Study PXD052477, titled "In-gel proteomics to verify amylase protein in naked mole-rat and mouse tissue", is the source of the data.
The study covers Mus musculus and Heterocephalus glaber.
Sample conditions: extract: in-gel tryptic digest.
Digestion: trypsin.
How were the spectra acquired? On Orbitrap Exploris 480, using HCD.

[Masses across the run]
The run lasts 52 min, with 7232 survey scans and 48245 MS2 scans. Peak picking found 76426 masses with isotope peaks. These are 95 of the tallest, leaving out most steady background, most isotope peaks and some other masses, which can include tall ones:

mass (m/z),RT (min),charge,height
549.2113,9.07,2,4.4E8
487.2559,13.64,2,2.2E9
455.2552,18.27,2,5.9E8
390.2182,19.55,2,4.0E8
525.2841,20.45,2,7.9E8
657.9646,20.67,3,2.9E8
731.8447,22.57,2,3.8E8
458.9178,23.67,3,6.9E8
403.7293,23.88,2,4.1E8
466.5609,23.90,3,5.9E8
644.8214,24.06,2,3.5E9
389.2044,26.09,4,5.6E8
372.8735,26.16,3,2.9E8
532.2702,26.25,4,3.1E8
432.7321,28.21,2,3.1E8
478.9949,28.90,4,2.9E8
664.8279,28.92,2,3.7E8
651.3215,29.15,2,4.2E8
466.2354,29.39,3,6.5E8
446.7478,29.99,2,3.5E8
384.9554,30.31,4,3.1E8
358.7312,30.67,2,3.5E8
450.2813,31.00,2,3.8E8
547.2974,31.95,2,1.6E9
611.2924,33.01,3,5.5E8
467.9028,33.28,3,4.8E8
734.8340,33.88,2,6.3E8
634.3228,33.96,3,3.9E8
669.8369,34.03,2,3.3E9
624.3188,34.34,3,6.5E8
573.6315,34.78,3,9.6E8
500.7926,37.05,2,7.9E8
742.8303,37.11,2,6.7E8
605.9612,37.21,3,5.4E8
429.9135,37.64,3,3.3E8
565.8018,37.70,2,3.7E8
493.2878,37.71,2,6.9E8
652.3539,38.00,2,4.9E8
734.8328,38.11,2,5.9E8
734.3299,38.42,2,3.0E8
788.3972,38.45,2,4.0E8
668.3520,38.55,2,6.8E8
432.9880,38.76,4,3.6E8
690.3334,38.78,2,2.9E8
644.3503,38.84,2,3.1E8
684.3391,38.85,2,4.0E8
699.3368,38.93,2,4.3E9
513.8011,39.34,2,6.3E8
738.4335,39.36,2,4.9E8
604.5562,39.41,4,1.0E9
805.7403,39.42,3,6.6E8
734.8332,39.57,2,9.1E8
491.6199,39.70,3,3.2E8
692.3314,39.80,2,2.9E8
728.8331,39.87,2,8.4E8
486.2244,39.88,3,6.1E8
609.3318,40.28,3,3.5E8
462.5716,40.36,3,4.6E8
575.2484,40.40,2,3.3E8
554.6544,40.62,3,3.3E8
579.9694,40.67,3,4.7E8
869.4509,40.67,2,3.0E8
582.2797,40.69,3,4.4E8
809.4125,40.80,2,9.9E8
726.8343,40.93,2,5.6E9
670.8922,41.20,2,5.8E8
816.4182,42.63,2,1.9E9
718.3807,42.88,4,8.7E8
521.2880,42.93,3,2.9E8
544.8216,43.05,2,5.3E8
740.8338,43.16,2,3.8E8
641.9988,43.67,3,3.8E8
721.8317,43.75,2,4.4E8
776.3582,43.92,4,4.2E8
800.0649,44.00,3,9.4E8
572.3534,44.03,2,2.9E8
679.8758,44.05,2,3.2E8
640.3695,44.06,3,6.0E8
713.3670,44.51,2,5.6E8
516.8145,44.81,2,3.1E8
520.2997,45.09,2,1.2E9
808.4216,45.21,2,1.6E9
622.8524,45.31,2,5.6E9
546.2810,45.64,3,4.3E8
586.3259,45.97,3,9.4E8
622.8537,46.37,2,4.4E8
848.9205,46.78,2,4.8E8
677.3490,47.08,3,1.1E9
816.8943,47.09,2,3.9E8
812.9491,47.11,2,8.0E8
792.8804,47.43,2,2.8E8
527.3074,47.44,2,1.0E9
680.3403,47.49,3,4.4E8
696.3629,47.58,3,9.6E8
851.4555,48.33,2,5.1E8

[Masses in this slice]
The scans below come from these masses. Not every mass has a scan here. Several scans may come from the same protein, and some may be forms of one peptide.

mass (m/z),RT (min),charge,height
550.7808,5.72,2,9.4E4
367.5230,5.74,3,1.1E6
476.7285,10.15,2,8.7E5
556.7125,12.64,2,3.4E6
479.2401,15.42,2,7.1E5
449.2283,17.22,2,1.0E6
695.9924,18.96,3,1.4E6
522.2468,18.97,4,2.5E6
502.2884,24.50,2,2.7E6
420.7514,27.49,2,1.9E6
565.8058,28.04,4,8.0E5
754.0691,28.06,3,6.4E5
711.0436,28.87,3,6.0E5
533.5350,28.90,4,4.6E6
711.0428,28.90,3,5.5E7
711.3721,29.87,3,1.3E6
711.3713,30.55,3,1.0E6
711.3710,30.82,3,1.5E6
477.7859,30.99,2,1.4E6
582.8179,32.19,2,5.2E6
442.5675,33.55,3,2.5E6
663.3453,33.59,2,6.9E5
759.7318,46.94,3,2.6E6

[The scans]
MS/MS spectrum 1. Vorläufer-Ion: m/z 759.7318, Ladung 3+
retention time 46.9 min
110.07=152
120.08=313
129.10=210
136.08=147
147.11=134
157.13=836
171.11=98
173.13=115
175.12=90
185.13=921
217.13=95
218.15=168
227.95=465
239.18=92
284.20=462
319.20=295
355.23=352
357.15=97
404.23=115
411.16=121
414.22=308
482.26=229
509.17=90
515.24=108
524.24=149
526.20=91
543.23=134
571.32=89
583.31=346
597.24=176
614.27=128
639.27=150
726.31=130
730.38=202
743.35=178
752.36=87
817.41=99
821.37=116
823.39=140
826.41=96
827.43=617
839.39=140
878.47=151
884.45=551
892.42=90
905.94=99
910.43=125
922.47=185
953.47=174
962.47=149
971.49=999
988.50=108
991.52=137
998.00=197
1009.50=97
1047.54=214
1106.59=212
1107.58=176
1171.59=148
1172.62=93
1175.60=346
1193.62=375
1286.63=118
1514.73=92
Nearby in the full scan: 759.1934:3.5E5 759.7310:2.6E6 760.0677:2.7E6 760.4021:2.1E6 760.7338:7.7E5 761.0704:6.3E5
Candidates:
- ALVAIGTHDLDSLSGPFTYTAK: 99%
Source protein: Phenylalanine--tRNA ligase beta subunit (FARSB, G5BGY3, Heterocephalus glaber)
Peak annotations:
971.49,y9
185.13,b2
157.13,a2
827.43,y7
884.45,y8
284.20,b3
1193.62,b12
355.23,b4
1175.60,b12-H2O
583.31,y5
120.08,Imm-F
414.22,y7++
319.20,y3
482.26,y4
1106.59,b11
129.10,y1-H2O
730.38,y6
953.47,y9-H2O
218.15,y2
110.07,Imm-H
878.47,b9
1171.59,y11
136.08,Imm-Y
147.11,y1
411.16,internal GTHD
1286.63,y12
988.50,y19-H2O++
817.41,y15-H2O++
171.11,internal VA
826.41,y15++
1514.73,y14

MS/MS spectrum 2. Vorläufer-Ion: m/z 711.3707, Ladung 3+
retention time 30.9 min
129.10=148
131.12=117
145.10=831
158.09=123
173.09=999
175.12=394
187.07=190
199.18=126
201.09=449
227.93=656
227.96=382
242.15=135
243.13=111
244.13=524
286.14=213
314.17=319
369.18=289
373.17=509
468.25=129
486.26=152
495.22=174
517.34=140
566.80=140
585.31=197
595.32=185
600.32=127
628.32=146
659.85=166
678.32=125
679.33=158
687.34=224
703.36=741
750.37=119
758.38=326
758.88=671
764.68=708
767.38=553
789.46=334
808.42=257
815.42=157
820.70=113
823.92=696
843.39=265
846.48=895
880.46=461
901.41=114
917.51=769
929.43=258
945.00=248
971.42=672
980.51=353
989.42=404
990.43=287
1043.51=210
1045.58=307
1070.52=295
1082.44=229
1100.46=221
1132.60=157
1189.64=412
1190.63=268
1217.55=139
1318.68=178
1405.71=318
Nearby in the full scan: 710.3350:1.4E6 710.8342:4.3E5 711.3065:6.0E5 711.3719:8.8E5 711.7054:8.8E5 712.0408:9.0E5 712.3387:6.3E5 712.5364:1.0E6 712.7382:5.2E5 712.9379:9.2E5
Candidates:
- TAAELLQSQ[+0.9840]GSQAGGSQTLKR: 98%
Source protein: Septin (Sept6, A0AAX6QDF8, Heterocephalus glaber)
Peak annotations:
173.09,b2
846.48,y8
145.10,a2
917.51,y9
703.36,y14++
823.92,y16++
758.88,y15-NH3++
767.38,y15++
244.13,b3
373.17,b4
880.46,y17++
201.09,internal AE
1189.64,y12
175.12,y1
980.51,y19++
789.46,y7
758.38,y15-H2O++
314.17,internal AEL
1405.71,y14
1045.58,y10
945.00,y18++
187.07,internal Q[+0.9840]G
595.32,y12++
1318.68,y13
659.85,y13++
815.42,y16-NH3++
1132.60,y11
486.26,b5
517.34,y4
566.80,y11++
242.15,internal LQ
468.25,b5-H2O
158.09,y1-NH3
243.13,internal EL

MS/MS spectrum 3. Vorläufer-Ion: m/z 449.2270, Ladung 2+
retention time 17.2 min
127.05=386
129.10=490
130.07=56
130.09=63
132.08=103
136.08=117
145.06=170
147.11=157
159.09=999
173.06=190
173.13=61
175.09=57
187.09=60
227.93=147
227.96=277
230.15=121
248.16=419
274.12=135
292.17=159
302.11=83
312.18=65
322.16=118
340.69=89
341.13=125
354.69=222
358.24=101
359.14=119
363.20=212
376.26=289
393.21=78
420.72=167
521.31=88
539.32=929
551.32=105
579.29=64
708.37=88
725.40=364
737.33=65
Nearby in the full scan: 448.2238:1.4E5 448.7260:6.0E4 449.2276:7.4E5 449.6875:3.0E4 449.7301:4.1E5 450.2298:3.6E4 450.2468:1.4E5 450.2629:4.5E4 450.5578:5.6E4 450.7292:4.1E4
Candidates:
- GDWYKTK: 99%
Source protein: NADH dehydrogenase [ubiquinone] flavoprotein 1, mitochondrial (Ndufv1, Q91YT0, Mus musculus)
Peak annotations:
159.09,Imm-W
539.32,y4
129.10,y1-H2O
248.16,y2
725.40,y5
376.26,y3
354.69,y5-NH3++
363.20,y5++
173.06,b2
145.06,a2
420.72,y6++
292.17,internal YK
147.11,y1
274.12,internal DW-CO
341.13,b3-H2O
230.15,y2-H2O
359.14,b3
136.08,Imm-Y
358.24,y3-H2O
521.31,y4-H2O
708.37,y5-NH3
302.11,internal DW
579.29,internal WYKT
130.09,y1-NH3

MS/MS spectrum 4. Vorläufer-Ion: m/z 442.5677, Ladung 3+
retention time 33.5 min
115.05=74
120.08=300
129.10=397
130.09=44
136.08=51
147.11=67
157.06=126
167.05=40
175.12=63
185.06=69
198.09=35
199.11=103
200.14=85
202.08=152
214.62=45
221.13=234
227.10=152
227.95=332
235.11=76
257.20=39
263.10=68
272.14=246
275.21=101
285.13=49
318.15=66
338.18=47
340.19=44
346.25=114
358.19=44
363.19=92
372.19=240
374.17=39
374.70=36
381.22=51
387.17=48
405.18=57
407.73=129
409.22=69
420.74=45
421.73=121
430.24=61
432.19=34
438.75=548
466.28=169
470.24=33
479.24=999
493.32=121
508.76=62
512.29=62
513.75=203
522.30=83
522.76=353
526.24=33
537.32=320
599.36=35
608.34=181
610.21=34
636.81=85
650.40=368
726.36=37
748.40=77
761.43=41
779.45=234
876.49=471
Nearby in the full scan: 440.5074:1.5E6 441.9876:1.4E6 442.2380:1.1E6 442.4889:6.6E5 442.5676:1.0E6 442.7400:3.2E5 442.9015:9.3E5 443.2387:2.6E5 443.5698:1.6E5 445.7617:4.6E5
Candidates:
- SNTFPELAYRK: 99%
Source protein: Phenylalanine--tRNA ligase beta subunit (FARSB, G5BGY3, Heterocephalus glaber)
Peak annotations:
438.75,y7++
876.49,y7
129.10,y1-H2O
650.40,y5
537.32,y4
120.08,Imm-F
779.45,y6
466.28,y3
202.08,b2
185.06,b2-NH3
147.11,y1
512.29,y8++
430.24,y7-NH3++
381.22,y6-H2O++
136.08,Imm-Y
340.19,internal PEL
130.09,y1-NH3
761.43,y6-H2O
374.17,internal FPE
432.19,b4-H2O

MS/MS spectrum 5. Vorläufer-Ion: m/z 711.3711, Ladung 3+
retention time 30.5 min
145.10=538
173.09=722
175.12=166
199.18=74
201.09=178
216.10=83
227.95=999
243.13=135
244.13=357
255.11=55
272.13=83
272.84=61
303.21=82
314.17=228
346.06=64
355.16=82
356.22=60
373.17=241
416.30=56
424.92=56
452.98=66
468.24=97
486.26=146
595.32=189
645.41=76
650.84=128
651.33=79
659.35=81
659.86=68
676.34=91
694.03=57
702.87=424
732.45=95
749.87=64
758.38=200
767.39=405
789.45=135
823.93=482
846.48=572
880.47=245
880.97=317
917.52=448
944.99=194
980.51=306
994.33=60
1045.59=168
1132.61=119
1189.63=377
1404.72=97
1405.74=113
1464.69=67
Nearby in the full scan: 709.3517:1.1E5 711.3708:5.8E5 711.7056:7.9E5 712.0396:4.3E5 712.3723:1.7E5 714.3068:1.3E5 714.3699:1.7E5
The same precursor as scan 2 and at about the same time. A modification may sit on another residue here, which would move the fragments between the two sites. Shared peaks include that scan's y11, y12, y12++, y15++, y16++, y17++, y18++ and y19++.
Candidates:
- TAAELLQ[+0.9840]SQGSQAGGSQTLKR: 99%
Source protein: Septin (Sept6, A0AAX6QDF8, Heterocephalus glaber)
Peak annotations:
173.09,b2
846.48,y8
145.10,a2
823.93,y16++
917.52,y9
702.87,y14++
767.39,y15++
1189.63,y12
244.13,b3
880.97,y17++ 13C
980.51,y19++
880.47,y17++
373.17,b4
314.17,internal AEL
758.38,y15-H2O++
944.99,y18++
595.32,y12++
201.09,internal AE
1045.59,y10
175.12,y1
486.26,b5
243.13,internal EL
789.45,y7
650.84,y13-NH3++
1132.61,y11
1405.74,y14 13C
1404.72,y14
468.24,b5-H2O
732.45,y6
216.10,internal SQ
272.13,internal AAE
355.16,b4-H2O
303.21,y2
659.35,y13++
645.41,y5
356.22,internal ELL
416.30,y3

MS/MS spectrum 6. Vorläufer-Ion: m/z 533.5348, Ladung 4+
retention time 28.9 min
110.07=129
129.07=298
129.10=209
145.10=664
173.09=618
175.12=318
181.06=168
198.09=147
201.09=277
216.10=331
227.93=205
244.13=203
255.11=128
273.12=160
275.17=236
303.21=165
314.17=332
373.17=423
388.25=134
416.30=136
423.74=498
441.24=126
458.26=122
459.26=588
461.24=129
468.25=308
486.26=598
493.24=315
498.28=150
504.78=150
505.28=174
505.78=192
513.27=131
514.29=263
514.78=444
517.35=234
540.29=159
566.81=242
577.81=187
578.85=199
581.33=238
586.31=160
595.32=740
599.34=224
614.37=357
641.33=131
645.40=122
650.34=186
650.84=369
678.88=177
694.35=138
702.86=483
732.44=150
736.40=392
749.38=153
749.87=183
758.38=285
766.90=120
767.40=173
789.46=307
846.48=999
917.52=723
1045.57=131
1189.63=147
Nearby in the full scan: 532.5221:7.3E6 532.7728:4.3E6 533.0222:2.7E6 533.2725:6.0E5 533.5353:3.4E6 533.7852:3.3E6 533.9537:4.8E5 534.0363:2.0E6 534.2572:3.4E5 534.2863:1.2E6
Against scan 2, this peptide measures about 0.98 Da lighter. Shared peaks include that scan's y4, y7, y8, y9, y10, y11++, y12 and y12++. Shifted by that mass, divided by the ion's charge: that scan's y14++ to 702.86, y15++ to 766.90.
Candidates:
- TAAELLQSQGSQAGGSQTLKR: 99%
Source protein: Septin (Sept6, A0AAX6QDF8, Heterocephalus glaber)
Peak annotations:
846.48,y8
595.32,y12++
917.52,y9
145.10,a2
173.09,b2
486.26,b5
459.26,y9++
423.74,y8++
702.86,y14++
514.78,y10-NH3++
373.17,b4
650.84,y13-NH3++
314.17,internal AEL
216.10,internal QS
175.12,y1
468.25,b5-H2O
789.46,y7
129.07,internal AG
758.38,y15-NH3++
201.09,internal AE
514.29,y10-H2O++
566.81,y11++
581.33,b6-H2O
517.35,y4
599.34,b6
244.13,b3
650.34,y13-H2O++
767.40,y15++ 13C
303.21,y2
273.12,internal SQG
586.31,y12-H2O++
732.44,y6
198.09,internal QS-H2O
1189.63,y12
694.35,y14-NH3++
416.30,y3
1045.57,y10
255.11,internal SQG-H2O
458.26,a5
645.40,y5
766.90,y15++

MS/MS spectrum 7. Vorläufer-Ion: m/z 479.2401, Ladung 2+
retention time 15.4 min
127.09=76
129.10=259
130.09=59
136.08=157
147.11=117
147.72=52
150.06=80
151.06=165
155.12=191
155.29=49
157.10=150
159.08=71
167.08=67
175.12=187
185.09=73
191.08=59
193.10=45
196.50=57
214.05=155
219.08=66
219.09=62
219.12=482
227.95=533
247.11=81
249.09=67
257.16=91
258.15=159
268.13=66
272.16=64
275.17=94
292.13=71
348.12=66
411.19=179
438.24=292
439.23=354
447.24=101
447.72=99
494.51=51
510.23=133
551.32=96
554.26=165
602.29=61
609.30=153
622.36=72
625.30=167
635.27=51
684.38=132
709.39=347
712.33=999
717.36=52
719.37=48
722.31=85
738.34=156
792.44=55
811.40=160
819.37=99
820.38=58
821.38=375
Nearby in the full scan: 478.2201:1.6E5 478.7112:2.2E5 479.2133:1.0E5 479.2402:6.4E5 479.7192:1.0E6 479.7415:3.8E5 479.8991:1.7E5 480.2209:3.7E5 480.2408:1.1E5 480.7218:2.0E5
Candidates:
- TM[+15.9949]SAIYQK: 99%
Source protein: Striatin-interacting protein 1 (Strip1, G5BD71, Heterocephalus glaber) (or a close relative)
Peak annotations:
709.39,y6
438.24,y3
129.10,y1-H2O
258.15,y2-NH3
136.08,Imm-Y
147.11,y1
447.24,precursor-CH4SO++
551.32,y4
275.17,y2
257.16,y2-H2O
185.09,b2-CH4SO
622.36,y5
249.09,b2
130.09,y1-NH3
Another precursor seems to contribute: M[+15.9949]VSADTYR [z=2] - y1 175.12, b2 247.11, y3 439.23, y4 554.26, y5 625.30, y6 712.33, y7 811.40

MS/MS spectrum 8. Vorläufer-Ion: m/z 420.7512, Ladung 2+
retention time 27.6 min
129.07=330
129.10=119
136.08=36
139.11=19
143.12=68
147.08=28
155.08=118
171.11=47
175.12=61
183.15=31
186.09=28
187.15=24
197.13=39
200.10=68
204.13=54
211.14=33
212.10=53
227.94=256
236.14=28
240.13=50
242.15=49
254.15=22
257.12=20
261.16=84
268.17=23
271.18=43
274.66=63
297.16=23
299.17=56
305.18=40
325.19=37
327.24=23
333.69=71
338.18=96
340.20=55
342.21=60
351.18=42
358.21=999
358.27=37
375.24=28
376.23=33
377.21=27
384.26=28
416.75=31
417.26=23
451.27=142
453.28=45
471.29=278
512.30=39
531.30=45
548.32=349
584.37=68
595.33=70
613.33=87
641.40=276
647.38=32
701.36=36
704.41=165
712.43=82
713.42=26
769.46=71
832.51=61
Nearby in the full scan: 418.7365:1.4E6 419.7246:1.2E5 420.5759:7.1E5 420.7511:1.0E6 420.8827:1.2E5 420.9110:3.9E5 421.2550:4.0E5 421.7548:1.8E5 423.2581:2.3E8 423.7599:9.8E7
Candidates:
- AGAGLLPGGK: 99%
Source protein: Striatin-interacting protein 1 (Strip1, G5BD71, Heterocephalus glaber)
Peak annotations:
358.21,y4
129.07,b2
471.29,y5
641.40,y7
129.10,y1-H2O
155.08,internal PG
261.16,y3
712.43,y8
769.46,y9
584.37,y6
143.12,internal GL-CO
200.10,b3
340.20,y4-H2O
204.13,y2
212.10,internal PGG
242.15,internal AGL
171.11,internal GL
325.19,internal LPGG
211.14,internal LP
183.15,internal LP-CO
186.09,internal GAG
268.17,internal LPG
257.12,b4
Another precursor seems to contribute: AGAVEKGVPLYR [z=3] - y1 175.12, b4 299.17, y2 338.18, y3 451.27, y4 548.32, b7 613.33, y5 647.38, y6 704.41, y7 832.51

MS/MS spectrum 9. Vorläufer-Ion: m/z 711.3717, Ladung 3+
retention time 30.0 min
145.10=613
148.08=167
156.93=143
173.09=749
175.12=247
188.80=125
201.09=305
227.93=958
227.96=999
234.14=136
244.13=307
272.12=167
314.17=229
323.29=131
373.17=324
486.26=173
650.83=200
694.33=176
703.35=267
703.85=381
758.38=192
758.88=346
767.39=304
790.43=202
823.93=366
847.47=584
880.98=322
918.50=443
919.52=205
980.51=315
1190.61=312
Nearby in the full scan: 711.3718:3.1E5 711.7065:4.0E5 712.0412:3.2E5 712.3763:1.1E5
Same precursor as scan 5. A modification may sit on another residue here, which would move the fragments between the two sites. The peaks in common include scan 5's b2, b3, b4, b5, y1, y15++, y16++ and y19++.
Candidates:
- TAAELLQSQGSQAGGSQ[+0.9840]TLKR: 90%
Source protein: Septin (Sept6, A0AAX6QDF8, Heterocephalus glaber)
Peak annotations:
173.09,b2
145.10,a2
847.47,y8
918.50,y9
703.85,y14++ 13C
823.93,y16++
758.88,y15-NH3++
373.17,b4
980.51,y19++
1190.61,y12
244.13,b3
201.09,internal AE
767.39,y15++
703.35,y14++
175.12,y1
314.17,internal AEL
650.83,y13-H2O++
758.38,y15-H2O++
486.26,b5
272.12,internal AAE

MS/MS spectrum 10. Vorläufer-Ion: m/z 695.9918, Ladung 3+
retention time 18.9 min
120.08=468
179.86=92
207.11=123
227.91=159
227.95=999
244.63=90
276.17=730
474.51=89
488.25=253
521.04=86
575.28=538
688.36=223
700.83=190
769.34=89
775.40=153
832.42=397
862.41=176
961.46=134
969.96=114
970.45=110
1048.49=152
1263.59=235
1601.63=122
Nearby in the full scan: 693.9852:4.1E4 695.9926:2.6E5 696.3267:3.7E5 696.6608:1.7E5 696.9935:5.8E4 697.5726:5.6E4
Candidates:
- FSQSVHHGASSEGSLSPDTR: 99%
Source protein: Wiskott-Aldrich syndrome protein family member (WASF3, A0A0P6JAG5, Heterocephalus glaber)
Peak annotations:
276.17,y2
575.28,y5
120.08,Imm-F
832.42,y8
488.25,y4
1263.59,y13
688.36,y6
700.83,y14++
862.41,y17++
775.40,y7
1048.49,y10
961.46,y9
207.11,a2
969.96,y19++
244.63,y4++
769.34,y15++

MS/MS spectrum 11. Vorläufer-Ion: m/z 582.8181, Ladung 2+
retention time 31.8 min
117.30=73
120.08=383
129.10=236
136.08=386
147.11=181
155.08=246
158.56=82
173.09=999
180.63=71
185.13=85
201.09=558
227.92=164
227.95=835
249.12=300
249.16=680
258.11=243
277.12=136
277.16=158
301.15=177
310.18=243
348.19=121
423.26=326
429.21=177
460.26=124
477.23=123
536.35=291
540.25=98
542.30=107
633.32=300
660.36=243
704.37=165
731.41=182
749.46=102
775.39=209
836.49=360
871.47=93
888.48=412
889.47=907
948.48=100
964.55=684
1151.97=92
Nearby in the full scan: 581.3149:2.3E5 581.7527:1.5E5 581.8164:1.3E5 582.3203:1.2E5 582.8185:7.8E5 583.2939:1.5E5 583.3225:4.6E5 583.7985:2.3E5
Candidates:
- AEGASNVILYK: 99%
Source protein: Phenylalanine--tRNA ligase beta subunit (FARSB, G5BGY3, Heterocephalus glaber)
Peak annotations:
173.09,a2
964.55,y9
201.09,b2
136.08,Imm-Y
836.49,y7
423.26,y3
536.35,y4
310.18,y2
258.11,b3
129.10,y1-H2O
147.11,y1
301.15,internal SNV
749.46,y6

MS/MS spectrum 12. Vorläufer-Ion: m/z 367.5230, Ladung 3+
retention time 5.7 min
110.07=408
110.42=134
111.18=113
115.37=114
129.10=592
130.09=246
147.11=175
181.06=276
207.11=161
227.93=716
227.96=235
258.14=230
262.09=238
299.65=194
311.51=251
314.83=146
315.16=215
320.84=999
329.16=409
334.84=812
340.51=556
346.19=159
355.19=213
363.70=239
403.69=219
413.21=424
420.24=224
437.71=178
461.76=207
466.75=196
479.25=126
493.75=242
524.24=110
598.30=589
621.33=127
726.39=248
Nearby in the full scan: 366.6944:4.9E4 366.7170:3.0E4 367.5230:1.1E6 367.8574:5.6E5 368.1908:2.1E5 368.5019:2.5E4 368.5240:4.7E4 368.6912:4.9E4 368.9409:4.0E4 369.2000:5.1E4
Candidates:
- NM[+15.9949]LKGQHEK: 99%
Source protein: PC4 and SFRS1-interacting protein (Psip1, Q99JF8, Mus musculus)
Peak annotations:
129.10,y1-H2O
598.30,y5
413.21,y3
110.07,Imm-H
726.39,y6
130.09,y1-NH3
493.75,y8++
363.70,y6++
262.09,b2
258.14,y2-H2O
420.24,y7++
355.19,y6-NH3++
461.76,y8-CH4SO++
299.65,y5++
147.11,y1
207.11,y3++

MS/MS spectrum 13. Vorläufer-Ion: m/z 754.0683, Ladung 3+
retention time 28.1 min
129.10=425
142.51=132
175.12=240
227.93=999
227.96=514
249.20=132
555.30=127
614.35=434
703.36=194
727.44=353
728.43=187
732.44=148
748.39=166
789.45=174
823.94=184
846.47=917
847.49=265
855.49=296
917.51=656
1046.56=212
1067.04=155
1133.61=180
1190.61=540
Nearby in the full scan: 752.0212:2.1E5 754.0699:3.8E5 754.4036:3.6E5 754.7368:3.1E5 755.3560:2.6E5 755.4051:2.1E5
Relative to scan 9, this peptide measures about 128.09 Da heavier. Shared peaks include scan 9's y1, y12, y14++ and y16++. Shifted by that mass: scan 9's b5 to 614.35 (b6 here).
Candidates:
- KTAAELLQSQGSQ[+0.9840]AGGSQTLKR: 98%
Source protein: Septin (Sept6, A0AAX6QDF8, Heterocephalus glaber)
Peak annotations:
846.47,y8
917.51,y9
1190.61,y12
614.35,b6
727.44,b7
855.49,b8
175.12,y1
1046.56,y10
703.36,y14++
823.94,y16++
1133.61,y11
789.45,y7
748.39,precursor-NH3+++
732.44,y6
555.30,b11-H2O++

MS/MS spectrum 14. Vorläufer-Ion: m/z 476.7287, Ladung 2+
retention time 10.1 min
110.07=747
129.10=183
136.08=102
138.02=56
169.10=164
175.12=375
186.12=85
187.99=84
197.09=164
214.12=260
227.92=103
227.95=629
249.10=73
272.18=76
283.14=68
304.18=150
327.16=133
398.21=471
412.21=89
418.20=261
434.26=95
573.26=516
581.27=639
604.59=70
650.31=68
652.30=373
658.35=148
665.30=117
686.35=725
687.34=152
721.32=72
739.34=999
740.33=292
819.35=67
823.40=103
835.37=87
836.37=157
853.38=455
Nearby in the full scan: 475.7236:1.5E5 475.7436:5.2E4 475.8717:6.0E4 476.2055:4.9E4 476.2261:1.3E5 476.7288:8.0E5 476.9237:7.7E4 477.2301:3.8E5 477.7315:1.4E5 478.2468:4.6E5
Candidates:
- VNSAYQDR: 99%
Source protein: Aggrecan core protein (GW7_08809, G5CA84, Heterocephalus glaber)
Peak annotations:
739.34,y6
581.27,y4
853.38,y7
175.12,y1
652.30,y5
418.20,y3
214.12,b2
197.09,b2-NH3
836.37,y7-NH3
136.08,Imm-Y
835.37,y7-H2O
186.12,a2
721.32,y6-H2O
283.14,b3-H2O

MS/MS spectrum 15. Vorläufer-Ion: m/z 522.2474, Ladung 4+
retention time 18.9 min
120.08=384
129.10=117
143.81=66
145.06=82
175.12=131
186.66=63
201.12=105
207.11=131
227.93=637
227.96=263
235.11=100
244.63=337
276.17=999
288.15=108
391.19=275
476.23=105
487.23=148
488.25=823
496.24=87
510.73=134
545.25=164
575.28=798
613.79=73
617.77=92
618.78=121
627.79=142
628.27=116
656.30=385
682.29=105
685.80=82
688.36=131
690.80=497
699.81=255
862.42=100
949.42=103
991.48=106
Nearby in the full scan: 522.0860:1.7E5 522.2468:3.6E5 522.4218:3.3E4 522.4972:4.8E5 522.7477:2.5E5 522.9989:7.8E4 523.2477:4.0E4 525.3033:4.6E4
The same neutral mass as scan 10, at another charge and at about the same time. Recurring here: scan 10's y2, y4, y4++, y5, y6 and y17++.
Candidates:
- FSQSVHHGASSEGSLSPDTR: 99%
Source protein: Wiskott-Aldrich syndrome protein family member (WASF3, A0A0P6JAG5, Heterocephalus glaber)
Peak annotations:
276.17,y2
488.25,y4
575.28,y5
690.80,b14-H2O++
656.30,b13++
120.08,Imm-F
244.63,y4++
391.19,y3
699.81,b14++
627.79,b12++
510.73,b10-H2O++
688.36,y6
175.12,y1
207.11,a2
618.78,b12-H2O++
288.15,y5++
201.12,internal SL
476.23,b9++
235.11,b2
862.42,y17++
145.06,internal GS

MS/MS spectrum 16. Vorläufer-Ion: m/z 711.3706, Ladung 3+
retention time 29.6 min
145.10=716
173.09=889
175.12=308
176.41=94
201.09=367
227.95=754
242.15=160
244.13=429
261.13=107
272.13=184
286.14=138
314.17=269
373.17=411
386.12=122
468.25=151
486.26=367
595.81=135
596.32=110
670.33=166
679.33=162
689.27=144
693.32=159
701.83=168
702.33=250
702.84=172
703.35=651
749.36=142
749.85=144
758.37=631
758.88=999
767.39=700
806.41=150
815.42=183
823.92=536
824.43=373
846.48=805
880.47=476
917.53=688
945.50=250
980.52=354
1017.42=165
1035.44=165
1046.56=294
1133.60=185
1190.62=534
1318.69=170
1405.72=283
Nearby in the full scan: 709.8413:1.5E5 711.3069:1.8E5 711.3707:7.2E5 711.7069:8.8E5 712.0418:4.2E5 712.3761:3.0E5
Same precursor as scan 2. A modification may sit on another residue here, which would move the fragments between the two sites. Shared peaks include that scan's y9, y13, y14, y14++, y15++, y16++, y17++ and y19++.
Candidates:
- TAAELLQSQGSQ[+0.9840]AGGSQTLKR: 99%
Source protein: Septin (Sept6, A0AAX6QDF8, Heterocephalus glaber)
Peak annotations:
758.88,y15-NH3++
173.09,b2
846.48,y8
145.10,a2
767.39,y15++
917.53,y9
703.35,y14++
758.37,y15-H2O++
823.92,y16++
1190.62,y12
880.47,y17++
244.13,b3
373.17,b4
486.26,b5
201.09,internal AE
980.52,y19++
175.12,y1
1046.56,y10
1405.72,y14
314.17,internal AEL
1133.60,y11
272.13,internal AAE
815.42,y16-NH3++
1318.69,y13
242.15,internal LQ
468.25,b5-H2O
595.81,y12++

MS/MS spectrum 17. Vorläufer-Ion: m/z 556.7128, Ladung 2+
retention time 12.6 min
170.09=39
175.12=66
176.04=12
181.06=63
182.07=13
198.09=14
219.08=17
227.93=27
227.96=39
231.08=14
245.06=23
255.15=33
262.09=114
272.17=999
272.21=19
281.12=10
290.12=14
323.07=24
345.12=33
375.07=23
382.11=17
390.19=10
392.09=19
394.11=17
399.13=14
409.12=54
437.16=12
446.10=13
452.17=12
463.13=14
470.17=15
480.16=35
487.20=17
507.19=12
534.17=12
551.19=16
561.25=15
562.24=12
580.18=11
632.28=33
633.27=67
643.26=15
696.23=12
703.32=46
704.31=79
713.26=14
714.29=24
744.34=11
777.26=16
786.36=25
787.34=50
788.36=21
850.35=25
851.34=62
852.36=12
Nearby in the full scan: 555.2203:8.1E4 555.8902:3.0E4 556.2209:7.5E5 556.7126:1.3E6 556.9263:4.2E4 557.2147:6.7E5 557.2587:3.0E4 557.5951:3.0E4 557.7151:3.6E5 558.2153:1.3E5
Candidates: not identified

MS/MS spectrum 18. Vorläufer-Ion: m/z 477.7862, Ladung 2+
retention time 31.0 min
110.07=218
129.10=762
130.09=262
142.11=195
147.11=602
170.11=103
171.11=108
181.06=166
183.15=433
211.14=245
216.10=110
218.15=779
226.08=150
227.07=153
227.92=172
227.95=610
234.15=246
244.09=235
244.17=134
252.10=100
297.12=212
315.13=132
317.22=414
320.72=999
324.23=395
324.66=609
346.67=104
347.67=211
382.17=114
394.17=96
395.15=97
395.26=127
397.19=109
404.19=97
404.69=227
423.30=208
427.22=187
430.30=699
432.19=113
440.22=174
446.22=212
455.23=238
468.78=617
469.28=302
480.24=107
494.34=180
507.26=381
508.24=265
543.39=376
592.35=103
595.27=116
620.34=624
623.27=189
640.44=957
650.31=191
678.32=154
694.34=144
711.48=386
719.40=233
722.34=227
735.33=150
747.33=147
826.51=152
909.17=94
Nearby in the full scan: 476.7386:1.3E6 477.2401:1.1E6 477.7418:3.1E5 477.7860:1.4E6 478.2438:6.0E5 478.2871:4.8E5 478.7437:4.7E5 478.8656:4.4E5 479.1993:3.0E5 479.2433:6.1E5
Candidates:
- QDAPILVAK: 99%
Source protein: Neurocan core protein (Ncan, A0AAX6QEK9, Heterocephalus glaber)
Peak annotations:
320.72,y6++
640.44,y6
218.15,y2
129.10,y1-H2O
430.30,y4
620.34,b6-H2O
468.78,precursor-H2O++
147.11,y1
183.15,internal PI-CO
317.22,y3
324.23,internal PIL
711.48,y7
507.26,b5-H2O
543.39,y5
469.28,precursor-NH3++
508.24,b5-NH3
130.09,y1-NH3
211.14,internal PI
244.09,b2
719.40,b7-H2O
297.12,b3-H2O
423.30,internal PILV
494.34,internal PILVA
227.07,b2-NH3
826.51,y8
226.08,b2-H2O
315.13,b3
216.10,a2
171.11,internal VA
395.15,b4-NH3
394.17,b4-H2O

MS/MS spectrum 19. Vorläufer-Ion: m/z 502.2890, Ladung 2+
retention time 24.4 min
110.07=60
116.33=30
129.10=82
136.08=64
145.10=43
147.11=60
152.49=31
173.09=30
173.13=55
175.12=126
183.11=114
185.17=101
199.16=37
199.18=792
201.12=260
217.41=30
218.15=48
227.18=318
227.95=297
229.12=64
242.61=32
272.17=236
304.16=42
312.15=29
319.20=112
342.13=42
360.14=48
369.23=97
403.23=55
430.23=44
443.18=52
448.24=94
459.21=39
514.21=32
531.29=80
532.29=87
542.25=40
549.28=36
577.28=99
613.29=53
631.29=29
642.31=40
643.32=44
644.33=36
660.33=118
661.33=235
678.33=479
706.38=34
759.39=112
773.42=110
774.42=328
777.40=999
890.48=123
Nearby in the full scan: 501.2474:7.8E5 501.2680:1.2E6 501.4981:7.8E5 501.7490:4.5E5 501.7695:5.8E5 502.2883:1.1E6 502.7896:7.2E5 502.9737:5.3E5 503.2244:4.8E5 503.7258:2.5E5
Candidates:
- LIVTEETAK: 99%
Source protein: Phenylalanine--tRNA ligase beta subunit (FARSB, G5BGY3, Heterocephalus glaber)
Peak annotations:
777.40,y7
199.18,a2
678.33,y6
227.18,b2
201.12,y2-NH3
890.48,y8
759.39,y7-H2O
319.20,y3
577.28,y5
448.24,y4
129.10,y1-H2O
147.11,y1
218.15,y2
360.14,internal TEE
430.23,y4-H2O
145.10,internal TA-CO
342.13,internal TEE-H2O
459.21,internal VTEE
173.09,internal TA
Another precursor seems to contribute: EVLEQVER [z=2] - y1 175.12, b2 229.12, y2 304.16, y3 403.23, y4 531.29, y5 660.33, y6 773.42

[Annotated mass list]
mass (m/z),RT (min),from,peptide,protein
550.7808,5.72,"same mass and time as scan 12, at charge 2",NM[+15.9949]LKGQHEK,Psip1
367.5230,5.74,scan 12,NM[+15.9949]LKGQHEK,Psip1
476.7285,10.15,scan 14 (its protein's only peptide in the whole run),VNSAYQDR,Aggrecan core protein (G5CA84) (rests on one peptide)
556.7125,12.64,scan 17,unknown,-
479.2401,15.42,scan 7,TM[+15.9949]SAIYQK,Strip1 (or a close relative)
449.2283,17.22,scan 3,GDWYKTK,Ndufv1
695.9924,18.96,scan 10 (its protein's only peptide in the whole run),FSQSVHHGASSEGSLSPDTR,WASF3 (rests on one peptide)
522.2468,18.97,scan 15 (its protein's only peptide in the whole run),FSQSVHHGASSEGSLSPDTR,WASF3 (rests on one peptide)
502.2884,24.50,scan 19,LIVTEETAK,FARSB
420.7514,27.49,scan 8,AGAGLLPGGK,Strip1
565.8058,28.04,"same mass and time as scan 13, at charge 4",KTAAELLQSQGSQ[+0.9840]AGGSQTLKR,Sept6
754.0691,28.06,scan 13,KTAAELLQSQGSQ[+0.9840]AGGSQTLKR,Sept6
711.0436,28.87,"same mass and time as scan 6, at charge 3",TAAELLQSQGSQAGGSQTLKR,Sept6
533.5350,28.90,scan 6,TAAELLQSQGSQAGGSQTLKR,Sept6
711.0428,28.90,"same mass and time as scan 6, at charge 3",TAAELLQSQGSQAGGSQTLKR,Sept6
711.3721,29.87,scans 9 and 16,TAAELLQSQGSQ[+0.9840]AGGSQTLKR,Sept6
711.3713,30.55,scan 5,TAAELLQ[+0.9840]SQGSQAGGSQTLKR,Sept6
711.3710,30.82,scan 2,TAAELLQSQ[+0.9840]GSQAGGSQTLKR,Sept6
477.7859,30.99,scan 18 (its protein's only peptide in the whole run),QDAPILVAK,Ncan (rests on one peptide)
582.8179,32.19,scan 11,AEGASNVILYK,FARSB
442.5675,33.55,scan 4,SNTFPELAYRK,FARSB
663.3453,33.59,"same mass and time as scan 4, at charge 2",SNTFPELAYRK,FARSB
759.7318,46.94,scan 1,ALVAIGTHDLDSLSGPFTYTAK,FARSB

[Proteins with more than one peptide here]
- Scans 1, 4, 11 and 19: 4 peptides of Phenylalanine--tRNA ligase beta subunit (FARSB, G5BGY3, Heterocephalus glaber). These scans cover residues 54-64, 108-116, 155-176 and 296-306 of its 589 residues.
- Scans 2, 5, 6, 9, 13 and 16: 2 peptides of Septin (Sept6, A0AAX6QDF8, Heterocephalus glaber). These scans cover residues 400-421 of its 434 residues.
- Scans 7 and 8: 2 peptides of Striatin-interacting protein 1 (Strip1, G5BD71, Heterocephalus glaber). These scans cover residues 38-47 and 735-742 of its 837 residues. 1 of the peptides could also come from a close relative.